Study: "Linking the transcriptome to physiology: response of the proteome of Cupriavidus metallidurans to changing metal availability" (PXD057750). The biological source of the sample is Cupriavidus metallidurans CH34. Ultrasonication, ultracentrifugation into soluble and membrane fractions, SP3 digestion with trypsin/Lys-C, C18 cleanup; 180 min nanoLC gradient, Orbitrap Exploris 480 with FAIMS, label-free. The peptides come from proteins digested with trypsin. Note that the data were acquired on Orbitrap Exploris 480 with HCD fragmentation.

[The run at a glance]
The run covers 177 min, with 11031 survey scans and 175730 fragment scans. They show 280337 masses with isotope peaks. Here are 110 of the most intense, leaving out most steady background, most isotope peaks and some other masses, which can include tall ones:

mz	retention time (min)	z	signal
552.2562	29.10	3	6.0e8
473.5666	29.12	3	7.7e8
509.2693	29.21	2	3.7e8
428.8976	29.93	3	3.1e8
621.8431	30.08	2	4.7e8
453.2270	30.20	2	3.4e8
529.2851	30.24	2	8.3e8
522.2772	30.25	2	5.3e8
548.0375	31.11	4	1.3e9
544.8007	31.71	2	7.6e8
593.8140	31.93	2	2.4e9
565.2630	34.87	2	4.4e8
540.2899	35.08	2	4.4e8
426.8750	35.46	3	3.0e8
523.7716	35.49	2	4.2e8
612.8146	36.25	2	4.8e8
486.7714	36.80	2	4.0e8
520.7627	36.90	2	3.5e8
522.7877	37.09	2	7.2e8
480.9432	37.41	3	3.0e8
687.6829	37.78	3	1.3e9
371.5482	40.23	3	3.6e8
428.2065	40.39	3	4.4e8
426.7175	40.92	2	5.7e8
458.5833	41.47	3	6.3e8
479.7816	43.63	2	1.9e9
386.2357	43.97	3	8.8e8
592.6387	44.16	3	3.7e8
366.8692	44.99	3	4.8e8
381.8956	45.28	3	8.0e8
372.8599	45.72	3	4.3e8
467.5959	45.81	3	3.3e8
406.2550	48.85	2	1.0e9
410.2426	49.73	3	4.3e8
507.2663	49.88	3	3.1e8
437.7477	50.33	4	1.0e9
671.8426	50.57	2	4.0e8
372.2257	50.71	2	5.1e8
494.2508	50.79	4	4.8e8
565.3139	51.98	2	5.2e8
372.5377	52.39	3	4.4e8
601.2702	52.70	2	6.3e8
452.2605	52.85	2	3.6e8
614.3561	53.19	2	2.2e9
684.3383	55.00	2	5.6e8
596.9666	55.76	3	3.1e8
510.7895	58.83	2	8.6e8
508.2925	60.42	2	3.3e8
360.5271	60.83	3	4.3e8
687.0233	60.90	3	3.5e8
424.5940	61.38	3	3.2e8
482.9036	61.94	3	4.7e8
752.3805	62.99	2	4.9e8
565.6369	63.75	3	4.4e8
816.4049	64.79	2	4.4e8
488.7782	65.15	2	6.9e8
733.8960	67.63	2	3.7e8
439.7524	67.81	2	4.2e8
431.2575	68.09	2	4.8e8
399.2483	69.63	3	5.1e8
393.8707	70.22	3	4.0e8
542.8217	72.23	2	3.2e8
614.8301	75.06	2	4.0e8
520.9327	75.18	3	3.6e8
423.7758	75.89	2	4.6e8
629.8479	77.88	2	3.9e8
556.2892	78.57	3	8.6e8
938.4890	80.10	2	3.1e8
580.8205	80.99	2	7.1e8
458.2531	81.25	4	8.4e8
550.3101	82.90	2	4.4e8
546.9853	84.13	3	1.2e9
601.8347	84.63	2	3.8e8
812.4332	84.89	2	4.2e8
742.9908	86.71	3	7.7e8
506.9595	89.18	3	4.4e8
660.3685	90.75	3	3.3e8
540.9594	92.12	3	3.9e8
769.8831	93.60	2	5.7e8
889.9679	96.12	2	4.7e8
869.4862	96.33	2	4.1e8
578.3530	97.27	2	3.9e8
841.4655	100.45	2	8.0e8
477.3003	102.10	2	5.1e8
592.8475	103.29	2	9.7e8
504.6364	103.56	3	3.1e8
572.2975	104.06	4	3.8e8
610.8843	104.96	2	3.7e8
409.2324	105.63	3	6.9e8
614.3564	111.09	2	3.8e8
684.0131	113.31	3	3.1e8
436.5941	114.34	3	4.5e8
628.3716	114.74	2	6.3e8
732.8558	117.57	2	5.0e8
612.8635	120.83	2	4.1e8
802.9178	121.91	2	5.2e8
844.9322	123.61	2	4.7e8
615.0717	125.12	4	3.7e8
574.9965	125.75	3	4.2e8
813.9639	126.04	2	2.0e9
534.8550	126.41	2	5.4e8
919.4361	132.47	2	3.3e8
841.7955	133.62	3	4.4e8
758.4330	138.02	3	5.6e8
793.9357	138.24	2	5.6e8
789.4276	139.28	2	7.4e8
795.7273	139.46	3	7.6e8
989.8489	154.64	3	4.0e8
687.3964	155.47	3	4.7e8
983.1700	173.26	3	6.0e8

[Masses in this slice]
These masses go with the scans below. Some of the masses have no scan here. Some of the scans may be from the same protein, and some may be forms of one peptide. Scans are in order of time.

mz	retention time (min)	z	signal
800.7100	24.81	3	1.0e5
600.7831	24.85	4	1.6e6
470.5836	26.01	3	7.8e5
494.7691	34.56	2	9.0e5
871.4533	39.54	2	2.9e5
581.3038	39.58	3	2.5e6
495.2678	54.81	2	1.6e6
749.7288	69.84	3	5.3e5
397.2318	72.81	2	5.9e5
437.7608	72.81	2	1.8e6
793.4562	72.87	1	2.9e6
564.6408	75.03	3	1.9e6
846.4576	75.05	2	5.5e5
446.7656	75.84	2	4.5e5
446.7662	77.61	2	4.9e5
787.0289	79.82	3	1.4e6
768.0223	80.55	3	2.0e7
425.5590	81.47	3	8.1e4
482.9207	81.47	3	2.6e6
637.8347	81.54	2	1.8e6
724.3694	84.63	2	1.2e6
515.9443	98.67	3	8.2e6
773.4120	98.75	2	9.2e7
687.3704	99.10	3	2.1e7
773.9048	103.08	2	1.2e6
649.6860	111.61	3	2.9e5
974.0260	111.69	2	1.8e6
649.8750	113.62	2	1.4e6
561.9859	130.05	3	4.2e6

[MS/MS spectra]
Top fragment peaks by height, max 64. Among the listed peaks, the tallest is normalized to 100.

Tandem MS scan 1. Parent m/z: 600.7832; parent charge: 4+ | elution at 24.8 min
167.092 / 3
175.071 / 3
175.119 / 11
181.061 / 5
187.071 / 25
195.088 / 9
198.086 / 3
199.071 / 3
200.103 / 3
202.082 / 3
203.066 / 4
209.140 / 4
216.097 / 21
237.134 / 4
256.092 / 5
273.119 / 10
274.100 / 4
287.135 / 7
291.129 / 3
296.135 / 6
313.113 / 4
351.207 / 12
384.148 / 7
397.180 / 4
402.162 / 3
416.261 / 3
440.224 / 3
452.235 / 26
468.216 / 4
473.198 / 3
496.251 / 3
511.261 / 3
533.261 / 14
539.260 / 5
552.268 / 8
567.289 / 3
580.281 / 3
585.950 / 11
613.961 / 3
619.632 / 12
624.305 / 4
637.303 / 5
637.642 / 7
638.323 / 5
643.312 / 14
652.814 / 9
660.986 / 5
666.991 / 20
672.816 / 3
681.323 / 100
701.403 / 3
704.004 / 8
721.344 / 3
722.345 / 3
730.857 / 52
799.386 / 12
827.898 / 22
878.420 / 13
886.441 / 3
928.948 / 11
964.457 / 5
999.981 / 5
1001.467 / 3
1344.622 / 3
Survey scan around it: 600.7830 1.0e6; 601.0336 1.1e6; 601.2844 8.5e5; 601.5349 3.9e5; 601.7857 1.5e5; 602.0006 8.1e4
Possible identities:
1. ADSQAATTGHVGGGATDSDREAVAR (confidence 0.99)
Source protein: HTH cro/C1-type domain-containing protein (Rmet_2107, Q1LLJ0)
Peak assignments: 175.119 y1 | 416.261 y4 | 701.403 y6 | 351.207 y6(2+) | 452.235 y8(2+) | 624.305 y12(2+) | 652.814 y13(2+) | 681.323 y14(2+) | 730.857 y15(2+) | 799.386 y16(2+) | 533.261 y16(3+) | 827.898 y17(2+) | 552.268 y17(3+) | 878.420 y18(2+) | 585.950 y18(3+) | 928.948 y19(2+) | 619.632 y19(3+) | 964.457 y20(2+) | 643.312 y20(3+) | 999.981 y21(2+) | 666.991 y21(3+) | 187.071 b2 | 274.100 b3 | 402.162 b4 | 473.198 b5 | 886.441 y8-NH3 | 1001.467 y9-NH3 | 1344.622 y14-NH3 | 672.816 y14-NH3(2+) | 722.345 y15-NH3(2+) | 256.092 b3-H2O | 384.148 b4-H2O | 167.092 internal GH-CO | 175.071 internal DS-CO | 195.088 internal GH | 198.086 internal SQ-H2O | 200.103 internal QA | 203.066 internal DS | 209.140 internal HV-CO | 216.097 internal SQ | 237.134 internal HV | 287.135 internal SQA | 296.135 internal TGH | 397.180 internal TTGH

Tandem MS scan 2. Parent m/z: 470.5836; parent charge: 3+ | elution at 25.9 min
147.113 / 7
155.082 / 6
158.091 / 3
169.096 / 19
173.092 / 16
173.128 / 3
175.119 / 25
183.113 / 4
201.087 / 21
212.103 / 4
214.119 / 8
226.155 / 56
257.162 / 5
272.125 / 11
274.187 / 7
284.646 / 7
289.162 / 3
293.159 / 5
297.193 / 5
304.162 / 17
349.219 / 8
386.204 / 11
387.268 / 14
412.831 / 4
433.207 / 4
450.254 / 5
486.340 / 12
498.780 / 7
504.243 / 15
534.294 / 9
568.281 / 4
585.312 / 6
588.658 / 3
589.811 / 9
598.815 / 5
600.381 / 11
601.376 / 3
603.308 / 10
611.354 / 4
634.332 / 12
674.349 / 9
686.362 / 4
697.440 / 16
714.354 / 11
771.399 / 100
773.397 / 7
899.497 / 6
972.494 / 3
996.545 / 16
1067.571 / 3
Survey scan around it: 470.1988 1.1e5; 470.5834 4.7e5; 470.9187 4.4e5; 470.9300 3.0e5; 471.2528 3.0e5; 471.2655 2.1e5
Possible identities:
1. AAAEAPKPAVAEER (confidence 0.99)
Source protein: HTH cro/C1-type domain-containing protein (Rmet_2107, Q1LLJ0)
Peak assignments: 175.119 y1 | 304.162 y2 | 433.207 y3 | 504.243 y4 | 603.308 y5 | 674.349 y6 | 771.399 y7 | 386.204 y7(2+) | 899.497 y8 | 450.254 y8(2+) | 996.545 y9 | 498.780 y9(2+) | 1067.571 y10 | 534.294 y10(2+) | 598.815 y11(2+) | 634.332 y12(2+) | 214.119 b3 | 158.091 y1-NH3 | 293.159 y5-H2O(2+) | 589.811 y11-H2O(2+) | 169.096 internal AP | 173.092 internal AE-CO | 201.087 internal AE | 226.155 internal PK | 272.125 internal AAE | 297.193 internal APK
Further peaks fit a co-eluting peptide: KRGQDEPNVIVR, charge 3, m/z 470.93; its peaks: 274.187 y2 | 486.340 y4 | 585.312 b5 | 600.381 y5 | 697.440 y6 | 714.354 b6

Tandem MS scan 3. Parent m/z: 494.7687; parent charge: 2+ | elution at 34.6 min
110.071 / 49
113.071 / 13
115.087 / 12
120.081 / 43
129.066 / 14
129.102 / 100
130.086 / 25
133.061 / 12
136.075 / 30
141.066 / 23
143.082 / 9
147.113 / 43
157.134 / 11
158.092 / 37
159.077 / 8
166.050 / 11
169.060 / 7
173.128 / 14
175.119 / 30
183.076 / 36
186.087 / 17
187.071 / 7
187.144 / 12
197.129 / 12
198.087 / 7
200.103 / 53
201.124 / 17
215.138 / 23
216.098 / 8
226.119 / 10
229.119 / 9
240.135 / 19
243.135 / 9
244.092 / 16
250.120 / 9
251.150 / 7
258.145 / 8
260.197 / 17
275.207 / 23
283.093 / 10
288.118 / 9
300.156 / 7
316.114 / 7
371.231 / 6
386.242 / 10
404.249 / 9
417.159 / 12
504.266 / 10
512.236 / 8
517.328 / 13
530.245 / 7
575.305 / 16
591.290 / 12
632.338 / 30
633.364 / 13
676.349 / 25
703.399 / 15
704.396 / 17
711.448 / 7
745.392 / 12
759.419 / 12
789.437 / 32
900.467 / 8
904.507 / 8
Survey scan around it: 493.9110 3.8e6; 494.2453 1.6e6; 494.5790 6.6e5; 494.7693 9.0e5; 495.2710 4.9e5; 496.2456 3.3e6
Possible identities:
1. AQLTADEIK (confidence 0.99)
Source protein: ATP synthase subunit b (atpF, Q1LHK6)
Peak assignments: 147.113 y1 | 260.197 y2 | 504.266 y4 | 575.305 y5 | 676.349 y6 | 789.437 y7 | 200.103 b2 | 129.102 y1-H2O | 130.086 y1-NH3 | 371.231 y3-H2O | 900.467 y8-NH3 | 183.076 b2-NH3 | 288.118 internal TAD | 316.114 internal ADE | 417.159 internal TADE

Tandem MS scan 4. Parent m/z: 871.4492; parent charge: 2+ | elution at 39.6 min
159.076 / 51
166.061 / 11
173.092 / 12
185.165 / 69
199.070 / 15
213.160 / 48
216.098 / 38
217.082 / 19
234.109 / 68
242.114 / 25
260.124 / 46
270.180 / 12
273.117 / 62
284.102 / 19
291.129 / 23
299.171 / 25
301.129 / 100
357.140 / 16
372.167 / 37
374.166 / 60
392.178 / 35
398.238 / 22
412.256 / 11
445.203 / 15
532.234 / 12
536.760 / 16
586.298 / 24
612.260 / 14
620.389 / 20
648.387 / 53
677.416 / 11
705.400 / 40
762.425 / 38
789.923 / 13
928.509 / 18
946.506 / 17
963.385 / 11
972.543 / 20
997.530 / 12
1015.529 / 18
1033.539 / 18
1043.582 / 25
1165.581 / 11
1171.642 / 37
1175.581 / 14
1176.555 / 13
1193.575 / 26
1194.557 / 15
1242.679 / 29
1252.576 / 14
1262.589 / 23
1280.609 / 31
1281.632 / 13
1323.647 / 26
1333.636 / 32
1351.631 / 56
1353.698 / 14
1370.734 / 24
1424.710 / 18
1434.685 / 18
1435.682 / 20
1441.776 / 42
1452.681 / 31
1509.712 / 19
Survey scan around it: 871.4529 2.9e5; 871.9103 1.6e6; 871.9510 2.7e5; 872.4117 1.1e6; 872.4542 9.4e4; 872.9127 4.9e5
Possible identities:
1. YHAQAQATPVTGITQR (confidence 0.90)
Source protein: HTH cro/C1-type domain-containing protein (Rmet_2107, Q1LLJ0)
Peak assignments: 972.543 y9 | 1043.582 y10 | 1171.642 y11 | 1242.679 y12 | 1370.734 y13 | 1441.776 y14 | 789.923 y15(2+) | 301.129 b2 | 372.167 b3

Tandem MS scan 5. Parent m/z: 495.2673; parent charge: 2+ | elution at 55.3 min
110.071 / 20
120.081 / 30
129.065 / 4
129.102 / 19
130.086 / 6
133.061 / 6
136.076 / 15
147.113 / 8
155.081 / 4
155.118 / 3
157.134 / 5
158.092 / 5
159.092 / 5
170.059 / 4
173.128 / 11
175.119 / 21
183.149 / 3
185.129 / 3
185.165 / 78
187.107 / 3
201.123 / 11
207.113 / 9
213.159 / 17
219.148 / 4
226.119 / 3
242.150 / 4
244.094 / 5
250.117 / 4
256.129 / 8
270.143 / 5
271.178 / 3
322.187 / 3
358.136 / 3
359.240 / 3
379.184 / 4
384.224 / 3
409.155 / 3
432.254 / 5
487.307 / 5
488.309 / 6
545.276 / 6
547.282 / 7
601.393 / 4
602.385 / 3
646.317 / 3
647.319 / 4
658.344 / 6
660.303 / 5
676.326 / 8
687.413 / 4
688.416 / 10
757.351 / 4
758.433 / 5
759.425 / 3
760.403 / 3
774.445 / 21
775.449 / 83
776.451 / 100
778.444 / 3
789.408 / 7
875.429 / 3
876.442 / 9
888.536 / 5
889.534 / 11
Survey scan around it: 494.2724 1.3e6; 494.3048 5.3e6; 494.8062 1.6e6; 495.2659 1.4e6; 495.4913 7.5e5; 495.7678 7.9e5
Possible identities:
1. LSLEDVSAR (confidence 0.90)
Source protein: HTH cro/C1-type domain-containing protein (Rmet_2107, Q1LLJ0)
Peak assignments: 175.119 y1 | 432.254 y4 | 547.282 y5 | 676.326 y6 | 789.408 y7 | 876.442 y8 | 201.123 b2 | 158.092 y1-NH3 | 173.128 a2

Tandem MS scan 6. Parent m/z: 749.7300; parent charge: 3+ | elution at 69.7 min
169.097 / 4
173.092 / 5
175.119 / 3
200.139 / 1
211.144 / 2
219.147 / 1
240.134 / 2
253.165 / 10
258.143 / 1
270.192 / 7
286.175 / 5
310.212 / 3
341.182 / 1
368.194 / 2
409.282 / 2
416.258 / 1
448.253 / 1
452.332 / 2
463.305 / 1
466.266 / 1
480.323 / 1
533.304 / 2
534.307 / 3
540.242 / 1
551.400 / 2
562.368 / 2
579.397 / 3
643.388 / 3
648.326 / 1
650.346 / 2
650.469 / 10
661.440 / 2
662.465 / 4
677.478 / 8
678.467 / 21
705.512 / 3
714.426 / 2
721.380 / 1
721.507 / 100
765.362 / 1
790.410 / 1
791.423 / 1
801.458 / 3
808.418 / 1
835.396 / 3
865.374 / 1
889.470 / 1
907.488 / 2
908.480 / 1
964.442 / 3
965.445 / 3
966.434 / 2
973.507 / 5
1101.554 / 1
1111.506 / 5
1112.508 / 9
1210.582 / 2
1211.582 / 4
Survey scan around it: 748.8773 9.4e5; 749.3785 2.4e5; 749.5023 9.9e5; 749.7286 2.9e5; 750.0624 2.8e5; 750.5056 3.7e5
Possible identities:
1. TPAATPPATVPAAQGDSAGAVQIR (confidence 0.90)
Source protein: HTH cro/C1-type domain-containing protein (Rmet_2107, Q1LLJ0)
Peak assignments: 175.119 y1 | 416.258 y3 | 643.388 y6 | 714.426 y7 | 801.458 y8 | 973.507 y10 | 1101.554 y11 | 341.182 b4 | 808.418 b9 | 907.488 b10 | 270.192 y2-H2O | 790.410 b9-H2O | 889.470 b10-H2O

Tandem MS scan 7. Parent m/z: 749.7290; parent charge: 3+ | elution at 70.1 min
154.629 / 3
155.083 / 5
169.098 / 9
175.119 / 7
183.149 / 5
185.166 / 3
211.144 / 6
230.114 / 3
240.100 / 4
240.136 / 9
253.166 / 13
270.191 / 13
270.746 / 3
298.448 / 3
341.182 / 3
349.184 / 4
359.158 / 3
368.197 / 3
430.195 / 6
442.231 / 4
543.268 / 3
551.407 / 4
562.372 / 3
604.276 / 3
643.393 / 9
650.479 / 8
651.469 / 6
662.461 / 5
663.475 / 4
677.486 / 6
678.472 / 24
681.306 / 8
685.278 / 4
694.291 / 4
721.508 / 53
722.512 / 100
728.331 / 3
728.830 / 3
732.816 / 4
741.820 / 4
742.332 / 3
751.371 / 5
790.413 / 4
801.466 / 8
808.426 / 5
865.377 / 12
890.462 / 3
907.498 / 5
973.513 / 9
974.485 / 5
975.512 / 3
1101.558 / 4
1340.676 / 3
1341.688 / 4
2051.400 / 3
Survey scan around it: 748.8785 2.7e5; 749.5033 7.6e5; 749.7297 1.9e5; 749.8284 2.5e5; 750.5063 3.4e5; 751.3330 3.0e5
The same precursor as scan 6 and at about the same time. Recurring here: that scan's b4, b9, b10, y1, y6, y8, y10 and y11.
Possible identities:
1. TPAATPPATVPAAQGDSAGAVQIR (confidence 0.90)
Source protein: HTH cro/C1-type domain-containing protein (Rmet_2107, Q1LLJ0)
Peak assignments: 175.119 y1 | 643.393 y6 | 801.466 y8 | 973.513 y10 | 1101.558 y11 | 1340.676 y14 | 341.182 b4 | 442.231 b5 | 808.426 b9 | 907.498 b10 | 790.413 b9-H2O | 1341.688 y14 M+1

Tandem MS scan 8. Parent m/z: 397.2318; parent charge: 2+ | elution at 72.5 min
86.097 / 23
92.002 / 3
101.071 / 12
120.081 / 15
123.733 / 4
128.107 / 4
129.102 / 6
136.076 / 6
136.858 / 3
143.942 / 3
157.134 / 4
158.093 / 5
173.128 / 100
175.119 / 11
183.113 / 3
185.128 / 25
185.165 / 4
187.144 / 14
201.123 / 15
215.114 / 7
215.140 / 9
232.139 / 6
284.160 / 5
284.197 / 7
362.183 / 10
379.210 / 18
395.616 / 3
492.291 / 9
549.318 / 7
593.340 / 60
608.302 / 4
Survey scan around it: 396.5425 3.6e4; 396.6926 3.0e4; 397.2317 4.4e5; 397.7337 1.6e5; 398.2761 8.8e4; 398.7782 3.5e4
Possible identities:
1. TVTIFGR (confidence 0.99)
Source protein: Transcription termination/antitermination protein NusG (nusG, Q1LI15)
Peak assignments: 175.119 y1 | 232.139 y2 | 379.210 y3 | 492.291 y4 | 593.340 y5 | 201.123 b2 | 158.093 y1-NH3 | 215.114 y2-NH3 | 362.183 y3-NH3 | 183.113 b2-H2O | 284.160 b3-H2O | 173.128 a2 | 187.144 internal TI-CO | 215.140 internal TI | 86.097 L/I immonium | 120.081 F immonium

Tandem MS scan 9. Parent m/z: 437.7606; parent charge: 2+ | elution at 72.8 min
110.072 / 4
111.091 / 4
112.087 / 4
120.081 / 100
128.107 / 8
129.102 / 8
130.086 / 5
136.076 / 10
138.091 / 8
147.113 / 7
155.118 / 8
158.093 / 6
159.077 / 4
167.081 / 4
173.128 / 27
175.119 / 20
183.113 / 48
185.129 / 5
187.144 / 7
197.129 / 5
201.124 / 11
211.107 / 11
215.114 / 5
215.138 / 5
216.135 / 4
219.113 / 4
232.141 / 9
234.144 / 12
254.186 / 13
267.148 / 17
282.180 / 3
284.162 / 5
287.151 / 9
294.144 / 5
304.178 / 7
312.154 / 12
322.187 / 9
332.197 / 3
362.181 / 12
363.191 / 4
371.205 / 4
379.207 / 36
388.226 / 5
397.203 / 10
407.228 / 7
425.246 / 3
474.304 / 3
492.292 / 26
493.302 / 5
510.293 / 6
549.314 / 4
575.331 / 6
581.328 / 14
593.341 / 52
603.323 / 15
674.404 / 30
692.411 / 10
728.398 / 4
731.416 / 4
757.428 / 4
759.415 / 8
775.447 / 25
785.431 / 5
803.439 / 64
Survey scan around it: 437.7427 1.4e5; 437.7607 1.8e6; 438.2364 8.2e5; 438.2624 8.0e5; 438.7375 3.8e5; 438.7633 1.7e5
Relative to scan 8, this peptide measures about 81.06 Da heavier. The two peak together, so the shorter may have broken off the longer in the ion source. Shared peaks include scan 8's y1, y2, y3, y4 and y5. Moved by the same mass: that scan's b2 to 282.180 (b3 here).
Possible identities:
1. VT[Dehydrated]VTIFGR (confidence 0.80)
2. other (confidence 0.20)
Source protein: Transcription termination/antitermination protein NusG (nusG, Q1LI15), if the peptide is right
Peak assignments: 175.119 y1 | 232.141 y2 | 379.207 y3 | 492.292 y4 | 593.341 y5 | 692.411 y6 | 775.447 y7 | 388.226 y7(2+) | 183.113 b2 | 282.180 b3 | 158.093 y1-NH3 | 215.114 y2-NH3 | 362.181 y3-NH3 | 575.331 y5-H2O | 674.404 y6-H2O | 757.428 y7-H2O | 155.118 a2 | 254.186 a3 | 173.128 internal VT-CO | 187.144 internal TI-CO | 197.129 internal TI-H2O | 201.124 internal VT | 215.138 internal TI | 284.162 internal T[Dehydrated]VT | 112.087 R-NH3 immonium | 120.081 F immonium

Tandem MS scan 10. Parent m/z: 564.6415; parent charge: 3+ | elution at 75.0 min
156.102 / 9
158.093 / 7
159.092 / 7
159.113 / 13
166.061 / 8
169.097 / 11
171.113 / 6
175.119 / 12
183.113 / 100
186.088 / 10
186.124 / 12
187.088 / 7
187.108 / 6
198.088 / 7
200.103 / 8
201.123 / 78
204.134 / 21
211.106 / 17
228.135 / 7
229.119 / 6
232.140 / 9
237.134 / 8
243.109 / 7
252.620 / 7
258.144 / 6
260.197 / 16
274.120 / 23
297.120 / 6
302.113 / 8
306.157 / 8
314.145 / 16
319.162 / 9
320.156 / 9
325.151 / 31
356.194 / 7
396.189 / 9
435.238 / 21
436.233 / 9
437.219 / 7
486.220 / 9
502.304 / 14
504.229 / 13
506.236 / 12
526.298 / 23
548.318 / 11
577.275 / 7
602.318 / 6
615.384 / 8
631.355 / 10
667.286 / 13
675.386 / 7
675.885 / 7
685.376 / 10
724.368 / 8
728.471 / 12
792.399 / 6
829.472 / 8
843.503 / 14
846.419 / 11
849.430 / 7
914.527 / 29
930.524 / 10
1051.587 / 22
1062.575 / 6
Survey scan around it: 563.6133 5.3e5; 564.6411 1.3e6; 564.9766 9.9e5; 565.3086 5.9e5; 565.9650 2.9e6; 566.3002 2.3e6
Possible identities:
1. EVNAQVHADLLNQLK (confidence 0.99)
Source protein: ATP synthase subunit b (atpF, Q1LHK6)
Peak assignments: 260.197 y2 | 502.304 y4 | 615.384 y5 | 728.471 y6 | 843.503 y7 | 914.527 y8 | 1051.587 y9 | 526.298 y9(2+) | 675.386 y12(2+) | 229.119 b2 | 849.430 b8 | 631.355 y11-NH3(2+) | 211.106 b2-H2O | 325.151 b3-H2O | 396.189 b4-H2O | 201.123 a2 | 356.194 internal LNQ | 436.233 internal AQVH | 437.219 internal HADL | 675.885 y12(2+) M+1

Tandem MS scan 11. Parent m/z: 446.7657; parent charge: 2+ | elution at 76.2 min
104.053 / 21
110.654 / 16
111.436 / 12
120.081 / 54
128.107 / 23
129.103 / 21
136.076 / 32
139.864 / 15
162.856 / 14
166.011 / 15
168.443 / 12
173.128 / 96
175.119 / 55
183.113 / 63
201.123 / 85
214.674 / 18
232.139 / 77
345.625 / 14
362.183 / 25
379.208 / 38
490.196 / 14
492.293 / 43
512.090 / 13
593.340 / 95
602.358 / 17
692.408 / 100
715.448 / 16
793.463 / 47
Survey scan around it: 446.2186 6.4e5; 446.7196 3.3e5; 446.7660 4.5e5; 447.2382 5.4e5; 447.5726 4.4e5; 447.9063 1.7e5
Compared with scan 8, this peptide measures about 99.07 Da heavier. Recurring here: scan 8's y1, y2, y3, y4 and y5.
Possible identities:
1. VTVTIFGR (confidence 0.99)
Source protein: Transcription termination/antitermination protein NusG (nusG, Q1LI15)
Peak assignments: 175.119 y1 | 232.139 y2 | 379.208 y3 | 492.293 y4 | 593.340 y5 | 692.408 y6 | 793.463 y7 | 201.123 b2 | 362.183 y3-NH3 | 183.113 b2-H2O | 173.128 a2 | 120.081 F immonium

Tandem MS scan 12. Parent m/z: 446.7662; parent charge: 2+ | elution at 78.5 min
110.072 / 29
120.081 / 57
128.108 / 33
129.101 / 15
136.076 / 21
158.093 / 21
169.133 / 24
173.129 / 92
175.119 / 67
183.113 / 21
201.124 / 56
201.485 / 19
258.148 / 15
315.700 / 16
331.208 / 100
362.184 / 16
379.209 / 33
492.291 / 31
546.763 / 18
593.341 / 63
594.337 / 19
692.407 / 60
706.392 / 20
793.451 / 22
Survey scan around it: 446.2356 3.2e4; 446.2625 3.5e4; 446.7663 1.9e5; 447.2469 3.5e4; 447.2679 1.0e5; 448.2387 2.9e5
The same precursor as scan 11, but 2 min later. Shared peaks include that scan's b2, y1, y3, y4, y5, y6 and y7.
Possible identities:
1. VTVTIFGR (confidence 0.99)
Source protein: Transcription termination/antitermination protein NusG (nusG, Q1LI15)
Peak assignments: 175.119 y1 | 379.209 y3 | 492.291 y4 | 593.341 y5 | 692.407 y6 | 793.451 y7 | 201.124 b2 | 158.093 y1-NH3 | 362.184 y3-NH3 | 183.113 b2-H2O | 173.129 a2 | 120.081 F immonium

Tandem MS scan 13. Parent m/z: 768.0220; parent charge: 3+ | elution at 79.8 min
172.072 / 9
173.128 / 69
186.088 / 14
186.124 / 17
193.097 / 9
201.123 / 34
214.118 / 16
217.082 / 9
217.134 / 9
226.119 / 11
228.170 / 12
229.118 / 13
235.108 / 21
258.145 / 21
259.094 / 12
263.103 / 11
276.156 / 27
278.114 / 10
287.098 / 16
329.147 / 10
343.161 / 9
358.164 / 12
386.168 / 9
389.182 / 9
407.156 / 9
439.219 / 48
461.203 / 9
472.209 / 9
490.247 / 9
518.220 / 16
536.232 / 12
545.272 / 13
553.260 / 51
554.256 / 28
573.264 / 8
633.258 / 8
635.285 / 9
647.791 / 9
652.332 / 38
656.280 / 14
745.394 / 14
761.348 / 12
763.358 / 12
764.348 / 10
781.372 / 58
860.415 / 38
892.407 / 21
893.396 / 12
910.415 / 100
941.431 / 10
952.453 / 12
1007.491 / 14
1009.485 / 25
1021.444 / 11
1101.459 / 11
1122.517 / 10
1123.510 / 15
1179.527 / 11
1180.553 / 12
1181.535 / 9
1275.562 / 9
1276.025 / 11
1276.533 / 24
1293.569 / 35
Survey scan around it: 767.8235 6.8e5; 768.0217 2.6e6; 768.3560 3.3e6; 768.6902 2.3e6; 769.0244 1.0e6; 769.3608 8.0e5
Possible identities:
1. VKDGPFTDFN[Deamidated]GNVEEVNYEK (confidence 0.95)
Source protein: Transcription termination/antitermination protein NusG (nusG, Q1LI15)
Peak assignments: 276.156 y2 | 439.219 y3 | 553.260 y4 | 652.332 y5 | 781.372 y6 | 910.415 y7 | 1009.485 y8 | 1123.510 y9 | 1180.553 y10 | 228.170 b2 | 745.394 b7 | 860.415 b8 | 1007.491 b9 | 1122.517 b10 | 1179.527 b11 | 1293.569 b12 | 761.348 b14(2+) | 258.145 y2-H2O | 536.232 y4-NH3 | 763.358 y6-H2O | 764.348 y6-NH3 | 892.407 y7-H2O | 893.396 y7-NH3 | 1275.562 b12-H2O | 1276.533 b12-NH3 | 172.072 internal GN | 186.124 internal NV-CO | 201.123 internal VE-CO | 214.118 internal NV | 217.082 internal TD | 229.118 internal VE | 235.108 internal DF-CO | 259.094 internal EE | 263.103 internal DF | 278.114 internal NY | 287.098 internal N[Deamidated]GN | 343.161 internal NVE | 386.168 internal N[Deamidated]GNV | 407.156 internal NYE | 461.203 internal PFTD

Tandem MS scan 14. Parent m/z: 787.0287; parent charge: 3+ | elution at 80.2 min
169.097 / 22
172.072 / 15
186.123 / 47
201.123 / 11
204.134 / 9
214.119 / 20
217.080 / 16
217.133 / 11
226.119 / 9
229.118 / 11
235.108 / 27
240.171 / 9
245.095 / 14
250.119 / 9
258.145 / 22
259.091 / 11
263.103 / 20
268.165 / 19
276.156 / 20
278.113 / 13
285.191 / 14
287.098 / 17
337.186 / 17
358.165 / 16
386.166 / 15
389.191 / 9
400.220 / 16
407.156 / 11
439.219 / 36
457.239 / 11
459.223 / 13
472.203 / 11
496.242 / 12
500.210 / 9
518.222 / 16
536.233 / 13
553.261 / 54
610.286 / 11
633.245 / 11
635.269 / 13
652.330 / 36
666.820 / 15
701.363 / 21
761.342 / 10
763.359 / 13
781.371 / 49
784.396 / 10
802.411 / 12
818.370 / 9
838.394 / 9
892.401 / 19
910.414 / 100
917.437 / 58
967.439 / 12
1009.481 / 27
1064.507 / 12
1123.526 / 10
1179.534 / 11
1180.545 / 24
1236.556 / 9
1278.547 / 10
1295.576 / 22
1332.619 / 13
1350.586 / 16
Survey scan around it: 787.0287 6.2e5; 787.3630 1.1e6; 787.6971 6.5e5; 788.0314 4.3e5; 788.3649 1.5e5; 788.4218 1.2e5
Possible identities: no confident match

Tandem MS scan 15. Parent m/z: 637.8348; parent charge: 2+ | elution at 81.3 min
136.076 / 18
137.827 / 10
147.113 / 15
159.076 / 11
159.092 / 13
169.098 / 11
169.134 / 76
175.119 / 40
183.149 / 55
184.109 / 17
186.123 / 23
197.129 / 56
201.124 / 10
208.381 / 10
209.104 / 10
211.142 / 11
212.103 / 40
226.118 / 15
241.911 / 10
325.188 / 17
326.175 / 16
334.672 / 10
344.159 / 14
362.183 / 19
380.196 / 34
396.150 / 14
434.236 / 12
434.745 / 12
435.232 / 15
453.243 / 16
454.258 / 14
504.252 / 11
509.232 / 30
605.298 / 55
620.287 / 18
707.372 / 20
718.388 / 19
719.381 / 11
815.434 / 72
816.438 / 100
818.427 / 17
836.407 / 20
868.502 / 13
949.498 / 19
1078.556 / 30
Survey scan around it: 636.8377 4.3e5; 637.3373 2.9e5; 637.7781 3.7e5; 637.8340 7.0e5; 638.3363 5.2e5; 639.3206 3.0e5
Possible identities:
1. PVELEFGQVEK (confidence 0.99)
Source protein: Transcription termination/antitermination protein NusG (nusG, Q1LI15)
Peak assignments: 147.113 y1 | 707.372 y6 | 836.407 y7 | 949.498 y8 | 1078.556 y9 | 197.129 b2 | 326.175 b3 | 169.134 a2

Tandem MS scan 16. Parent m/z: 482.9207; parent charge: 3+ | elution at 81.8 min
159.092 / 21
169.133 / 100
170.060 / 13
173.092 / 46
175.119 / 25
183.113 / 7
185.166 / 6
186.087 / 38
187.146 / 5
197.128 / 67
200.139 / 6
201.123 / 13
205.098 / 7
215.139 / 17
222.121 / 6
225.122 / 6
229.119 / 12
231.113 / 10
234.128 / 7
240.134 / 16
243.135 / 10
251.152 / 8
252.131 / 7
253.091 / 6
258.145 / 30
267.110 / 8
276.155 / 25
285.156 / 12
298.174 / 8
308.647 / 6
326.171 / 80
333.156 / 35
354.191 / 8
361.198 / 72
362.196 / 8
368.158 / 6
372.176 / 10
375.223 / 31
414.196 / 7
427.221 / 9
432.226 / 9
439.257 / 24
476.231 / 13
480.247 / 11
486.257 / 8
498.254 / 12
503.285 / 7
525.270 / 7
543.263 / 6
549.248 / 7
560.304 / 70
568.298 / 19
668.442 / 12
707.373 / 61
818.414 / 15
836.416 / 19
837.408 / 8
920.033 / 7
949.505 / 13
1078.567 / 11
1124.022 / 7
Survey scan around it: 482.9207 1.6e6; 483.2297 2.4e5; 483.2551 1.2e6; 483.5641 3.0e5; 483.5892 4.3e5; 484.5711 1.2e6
Against scan 15, the neutral mass is about 172.09 Da heavier. The peaks in common include that scan's y6, y7 and y8. Moved by the same mass: scan 15's b3 to 498.254 (b5 here).
Possible identities:
1. ATPVELEFGQVEK (confidence 0.99)
Source protein: Transcription termination/antitermination protein NusG (nusG, Q1LI15)
Peak assignments: 276.155 y2 | 375.223 y3 | 503.285 y4 | 560.304 y5 | 707.373 y6 | 354.191 y6(2+) | 836.416 y7 | 949.505 y8 | 173.092 b2 | 498.254 b5 | 258.145 y2-H2O | 486.257 y4-NH3 | 818.414 y7-H2O | 252.131 b3-H2O | 480.247 b5-H2O | 285.156 internal GQV | 298.174 internal TPV | 326.171 internal PVE | 333.156 internal FGQ | 372.176 internal ELE | 414.196 internal GQVE | 427.221 internal TPVE | 432.226 internal FGQV | 439.257 internal PVEL | 568.298 internal PVELE

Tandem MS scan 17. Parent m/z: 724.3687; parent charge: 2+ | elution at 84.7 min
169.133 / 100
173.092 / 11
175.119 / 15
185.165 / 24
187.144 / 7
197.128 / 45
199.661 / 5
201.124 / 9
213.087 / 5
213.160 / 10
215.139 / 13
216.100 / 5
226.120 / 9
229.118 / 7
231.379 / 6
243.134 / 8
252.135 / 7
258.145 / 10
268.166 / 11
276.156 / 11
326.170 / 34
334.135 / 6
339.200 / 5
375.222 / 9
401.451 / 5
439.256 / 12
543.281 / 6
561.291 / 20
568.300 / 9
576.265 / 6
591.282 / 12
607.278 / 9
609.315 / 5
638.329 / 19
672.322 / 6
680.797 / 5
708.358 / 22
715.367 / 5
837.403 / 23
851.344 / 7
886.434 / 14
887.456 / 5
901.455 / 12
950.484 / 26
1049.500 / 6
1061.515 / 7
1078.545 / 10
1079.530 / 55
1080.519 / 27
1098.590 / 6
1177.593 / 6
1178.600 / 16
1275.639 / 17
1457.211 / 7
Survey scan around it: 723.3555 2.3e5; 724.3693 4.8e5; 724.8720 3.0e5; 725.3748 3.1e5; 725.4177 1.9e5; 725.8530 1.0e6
Relative to scan 16, this peptide measures about 0.98 Da heavier. Recurring here: scan 16's b2, y2 and y3. Shifted by that mass: that scan's y5 to 561.291, y6 to 708.358, y7 to 837.403, y8 to 950.484.
Possible identities:
1. ATPVELEFGQ[Deamidated]VEK (confidence 0.95)
Source protein: Transcription termination/antitermination protein NusG (nusG, Q1LI15)
Peak assignments: 276.156 y2 | 375.222 y3 | 561.291 y5 | 708.358 y6 | 837.403 y7 | 950.484 y8 | 1079.530 y9 | 1178.600 y10 | 1275.639 y11 | 638.329 y11(2+) | 173.092 b2 | 887.456 b8 | 258.145 y2-H2O | 543.281 y5-H2O | 1061.515 y9-H2O | 252.135 b3-H2O | 715.367 precursor-H2O(2+) | 326.170 internal PVE | 439.256 internal PVEL | 568.300 internal PVELE

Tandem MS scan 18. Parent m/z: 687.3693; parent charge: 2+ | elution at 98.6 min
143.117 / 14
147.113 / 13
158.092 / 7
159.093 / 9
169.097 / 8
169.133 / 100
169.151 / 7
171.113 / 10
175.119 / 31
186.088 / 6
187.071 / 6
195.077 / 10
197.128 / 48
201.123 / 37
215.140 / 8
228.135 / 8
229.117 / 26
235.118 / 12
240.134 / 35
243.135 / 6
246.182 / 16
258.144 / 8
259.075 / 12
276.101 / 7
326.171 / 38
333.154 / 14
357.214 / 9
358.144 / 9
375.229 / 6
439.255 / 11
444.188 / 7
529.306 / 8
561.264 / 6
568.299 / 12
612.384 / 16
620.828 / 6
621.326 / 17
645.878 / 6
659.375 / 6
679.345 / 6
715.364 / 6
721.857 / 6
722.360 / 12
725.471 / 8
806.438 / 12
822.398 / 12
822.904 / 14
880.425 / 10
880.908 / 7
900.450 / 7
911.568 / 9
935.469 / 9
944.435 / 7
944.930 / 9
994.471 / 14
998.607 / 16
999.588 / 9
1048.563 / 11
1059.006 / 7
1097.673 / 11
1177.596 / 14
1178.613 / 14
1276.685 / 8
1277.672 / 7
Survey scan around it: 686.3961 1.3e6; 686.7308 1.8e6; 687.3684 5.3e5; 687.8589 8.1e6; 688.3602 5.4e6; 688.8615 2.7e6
Against scan 15, the neutral mass is about 99.07 Da heavier. Shared peaks include scan 15's b2 and b3. Moved by the same mass: scan 15's y1 to 246.182 (y2 here), y6 to 806.438 (y7 here), y7 to 935.469 (y8 here), y8 to 1048.563 (y9 here).
Possible identities:
1. PVELEFGQVEKV (confidence 0.99)
Source protein: Transcription termination/antitermination protein NusG (nusG, Q1LI15)
Peak assignments: 246.182 y2 | 375.229 y3 | 659.375 y6 | 806.438 y7 | 935.469 y8 | 1048.563 y9 | 1177.596 y10 | 1276.685 y11 | 197.128 b2 | 326.171 b3 | 439.255 b4 | 568.299 b5 | 715.364 b6 | 900.450 b8 | 357.214 y3-H2O | 169.133 a2 | 333.154 internal FGQ

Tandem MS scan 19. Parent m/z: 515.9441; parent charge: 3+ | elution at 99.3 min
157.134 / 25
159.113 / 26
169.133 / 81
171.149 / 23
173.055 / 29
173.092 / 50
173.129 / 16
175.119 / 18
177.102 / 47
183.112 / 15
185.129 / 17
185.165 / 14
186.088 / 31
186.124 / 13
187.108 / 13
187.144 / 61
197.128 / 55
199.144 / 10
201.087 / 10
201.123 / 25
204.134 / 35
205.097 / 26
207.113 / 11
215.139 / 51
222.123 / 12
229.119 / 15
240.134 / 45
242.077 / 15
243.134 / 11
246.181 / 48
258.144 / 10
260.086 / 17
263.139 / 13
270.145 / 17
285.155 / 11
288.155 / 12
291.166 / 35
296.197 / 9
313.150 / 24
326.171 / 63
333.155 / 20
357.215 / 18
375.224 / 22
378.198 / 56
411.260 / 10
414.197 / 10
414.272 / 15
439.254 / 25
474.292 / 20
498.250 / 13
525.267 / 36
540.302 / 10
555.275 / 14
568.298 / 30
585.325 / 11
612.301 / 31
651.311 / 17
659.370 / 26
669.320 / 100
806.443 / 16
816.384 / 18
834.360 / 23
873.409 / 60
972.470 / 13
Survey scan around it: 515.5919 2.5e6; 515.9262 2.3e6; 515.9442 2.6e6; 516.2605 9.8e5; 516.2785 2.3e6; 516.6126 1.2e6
Compared with scan 16, this peptide measures about 99.07 Da heavier. Recurring here: scan 16's b2 and b5. Shifted by that mass: that scan's y2 to 375.224 (y3 here), y3 to 474.292 (y4 here), y5 to 659.370 (y6 here), y6 to 806.443 (y7 here).
Possible identities:
1. ATPVELEFGQVEKV (confidence 0.90)
Source protein: Transcription termination/antitermination protein NusG (nusG, Q1LI15)
Peak assignments: 246.181 y2 | 375.224 y3 | 474.292 y4 | 659.370 y6 | 806.443 y7 | 173.092 b2 | 270.145 b3 | 498.250 b5 | 357.215 y3-H2O | 585.325 y5-NH3

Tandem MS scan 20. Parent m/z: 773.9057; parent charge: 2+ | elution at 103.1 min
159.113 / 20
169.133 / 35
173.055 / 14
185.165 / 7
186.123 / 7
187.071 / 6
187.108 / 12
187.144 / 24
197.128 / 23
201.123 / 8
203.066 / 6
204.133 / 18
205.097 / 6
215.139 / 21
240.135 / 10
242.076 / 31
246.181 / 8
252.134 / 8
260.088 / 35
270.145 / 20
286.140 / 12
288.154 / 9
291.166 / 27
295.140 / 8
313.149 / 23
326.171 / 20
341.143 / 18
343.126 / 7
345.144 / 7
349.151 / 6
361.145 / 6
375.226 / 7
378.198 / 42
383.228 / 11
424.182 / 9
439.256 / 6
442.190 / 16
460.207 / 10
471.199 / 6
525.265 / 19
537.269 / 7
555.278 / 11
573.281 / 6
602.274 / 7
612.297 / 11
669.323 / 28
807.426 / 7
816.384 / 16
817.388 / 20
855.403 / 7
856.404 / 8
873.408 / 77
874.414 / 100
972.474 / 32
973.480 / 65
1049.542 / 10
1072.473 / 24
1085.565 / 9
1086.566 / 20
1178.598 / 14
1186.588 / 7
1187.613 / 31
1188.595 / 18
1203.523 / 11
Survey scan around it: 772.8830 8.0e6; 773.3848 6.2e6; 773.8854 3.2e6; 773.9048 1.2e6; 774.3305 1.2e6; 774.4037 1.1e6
Relative to scan 19, the neutral mass is about 0.99 Da heavier. Shared peaks include that scan's b3, y2 and y3. Moved by the same mass: scan 19's y7 to 807.426.
Possible identities:
1. ATPVELEFGQ[Deamidated]VEKV (confidence 0.75)
2. other (confidence 0.25)
Source protein: Transcription termination/antitermination protein NusG (nusG, Q1LI15), if the peptide is right
Peak assignments: 246.181 y2 | 375.226 y3 | 807.426 y7 | 1178.598 y10 | 270.145 b3 | 252.134 b3-H2O

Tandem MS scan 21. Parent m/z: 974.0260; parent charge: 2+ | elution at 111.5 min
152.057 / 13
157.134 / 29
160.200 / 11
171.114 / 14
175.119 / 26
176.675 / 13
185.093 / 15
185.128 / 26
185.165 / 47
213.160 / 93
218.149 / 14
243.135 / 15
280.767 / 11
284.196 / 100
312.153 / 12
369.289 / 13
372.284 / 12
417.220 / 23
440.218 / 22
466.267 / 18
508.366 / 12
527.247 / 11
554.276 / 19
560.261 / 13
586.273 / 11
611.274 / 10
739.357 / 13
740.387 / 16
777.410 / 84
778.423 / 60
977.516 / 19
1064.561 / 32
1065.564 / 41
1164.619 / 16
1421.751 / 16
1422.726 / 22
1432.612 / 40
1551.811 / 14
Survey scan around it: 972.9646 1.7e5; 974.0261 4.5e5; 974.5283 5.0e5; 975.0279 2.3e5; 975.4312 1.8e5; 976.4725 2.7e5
Possible identities:
1. LVAIESGNVSSLPDVTFAK (confidence 0.90)
Source protein: HTH cro/C1-type domain-containing protein (Rmet_2107, Q1LLJ0)
Peak assignments: 218.149 y2 | 466.267 y4 | 777.410 y7 | 977.516 y9 | 1064.561 y10 | 213.160 b2 | 284.196 b3 | 185.165 a2 | 157.134 internal AI-CO | 171.114 internal VA | 185.128 internal AI | 243.135 internal IE | 312.153 internal PDV | 1065.564 y10 M+1

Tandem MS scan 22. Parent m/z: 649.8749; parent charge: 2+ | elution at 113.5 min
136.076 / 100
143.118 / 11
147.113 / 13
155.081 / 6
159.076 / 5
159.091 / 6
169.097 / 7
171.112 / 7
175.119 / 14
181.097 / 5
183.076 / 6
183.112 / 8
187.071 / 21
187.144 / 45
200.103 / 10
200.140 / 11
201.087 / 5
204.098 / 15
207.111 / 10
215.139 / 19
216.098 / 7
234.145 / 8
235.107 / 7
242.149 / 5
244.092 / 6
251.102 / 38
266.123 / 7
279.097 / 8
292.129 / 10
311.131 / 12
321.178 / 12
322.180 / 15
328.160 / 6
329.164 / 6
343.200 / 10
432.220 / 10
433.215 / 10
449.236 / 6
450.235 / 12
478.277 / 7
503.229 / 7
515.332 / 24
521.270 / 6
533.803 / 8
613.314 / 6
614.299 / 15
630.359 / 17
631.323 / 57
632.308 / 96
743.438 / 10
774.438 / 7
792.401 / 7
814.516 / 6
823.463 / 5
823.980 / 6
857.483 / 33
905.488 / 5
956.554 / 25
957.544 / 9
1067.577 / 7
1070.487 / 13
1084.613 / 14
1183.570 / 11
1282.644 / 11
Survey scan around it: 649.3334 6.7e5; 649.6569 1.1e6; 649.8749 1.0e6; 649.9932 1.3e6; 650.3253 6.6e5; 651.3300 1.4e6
Possible identities:
1. TLQVNIDGLLGR (confidence 0.99)
Source protein: HTH cro/C1-type domain-containing protein (Rmet_2107, Q1LLJ0)
Peak assignments: 175.119 y1 | 515.332 y5 | 630.359 y6 | 743.438 y7 | 857.483 y8 | 956.554 y9 | 1084.613 y10 | 215.139 b2 | 343.200 b3 | 1067.577 y10-NH3 | 533.803 y10-H2O(2+) | 187.144 a2

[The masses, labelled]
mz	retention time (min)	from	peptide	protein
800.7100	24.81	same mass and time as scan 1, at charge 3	ADSQAATTGHVGGGATDSDREAVAR	HTH cro/C1-type domain-containing protein (Q1LLJ0)
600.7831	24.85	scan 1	ADSQAATTGHVGGGATDSDREAVAR	HTH cro/C1-type domain-containing protein (Q1LLJ0)
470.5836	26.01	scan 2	AAAEAPKPAVAEER	HTH cro/C1-type domain-containing protein (Q1LLJ0)
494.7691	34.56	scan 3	AQLTADEIK	atpF
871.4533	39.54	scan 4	YHAQAQATPVTGITQR	HTH cro/C1-type domain-containing protein (Q1LLJ0)
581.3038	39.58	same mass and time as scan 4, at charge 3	YHAQAQATPVTGITQR	HTH cro/C1-type domain-containing protein (Q1LLJ0)
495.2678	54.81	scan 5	LSLEDVSAR	HTH cro/C1-type domain-containing protein (Q1LLJ0)
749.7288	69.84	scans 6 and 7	TPAATPPATVPAAQGDSAGAVQIR	HTH cro/C1-type domain-containing protein (Q1LLJ0)
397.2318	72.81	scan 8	TVTIFGR	nusG
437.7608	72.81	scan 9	VT[Dehydrated]VTIFGR (uncertain)	nusG, if the peptide is right
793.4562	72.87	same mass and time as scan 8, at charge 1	TVTIFGR	nusG
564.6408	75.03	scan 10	EVNAQVHADLLNQLK	atpF
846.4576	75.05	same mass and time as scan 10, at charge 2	EVNAQVHADLLNQLK	atpF
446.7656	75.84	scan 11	VTVTIFGR	nusG
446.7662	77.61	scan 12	VTVTIFGR	nusG
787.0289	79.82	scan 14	unassigned	-
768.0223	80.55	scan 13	VKDGPFTDFN[Deamidated]GNVEEVNYEK	nusG
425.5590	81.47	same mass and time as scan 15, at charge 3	PVELEFGQVEK	nusG
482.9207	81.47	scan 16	ATPVELEFGQVEK	nusG
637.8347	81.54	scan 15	PVELEFGQVEK	nusG
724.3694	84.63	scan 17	ATPVELEFGQ[Deamidated]VEK	nusG
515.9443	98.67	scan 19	ATPVELEFGQVEKV	nusG
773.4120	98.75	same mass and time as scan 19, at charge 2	ATPVELEFGQVEKV	nusG
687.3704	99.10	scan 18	PVELEFGQVEKV	nusG
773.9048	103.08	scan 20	ATPVELEFGQ[Deamidated]VEKV (uncertain)	nusG, if the peptide is right
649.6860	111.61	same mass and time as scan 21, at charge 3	LVAIESGNVSSLPDVTFAK	HTH cro/C1-type domain-containing protein (Q1LLJ0)
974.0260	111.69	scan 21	LVAIESGNVSSLPDVTFAK	HTH cro/C1-type domain-containing protein (Q1LLJ0)
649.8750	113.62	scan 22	TLQVNIDGLLGR	HTH cro/C1-type domain-containing protein (Q1LLJ0)
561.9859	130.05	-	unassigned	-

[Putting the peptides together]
- Scans 1, 2, 4, 5, 6, 7, 21 and 22: 7 peptides of HTH cro/C1-type domain-containing protein (Rmet_2107, Q1LLJ0). These scans cover residues 7-31, 46-54, 62-80, 89-116, 175-188 and 255-278 of its 351 residues.
- Scans 3 and 10: 2 peptides of ATP synthase subunit b (atpF, Q1LHK6). These scans cover residues 83-91 and 139-153 of its 156 residues.
- Scans 8, 11, 12, 13, 15, 16, 17, 18 and 19: 7 peptides of Transcription termination/antitermination protein NusG (nusG, Q1LI15). These scans cover residues 148-167 and 172-193 of its 193 residues. Scans 9 and 20 may belong here too.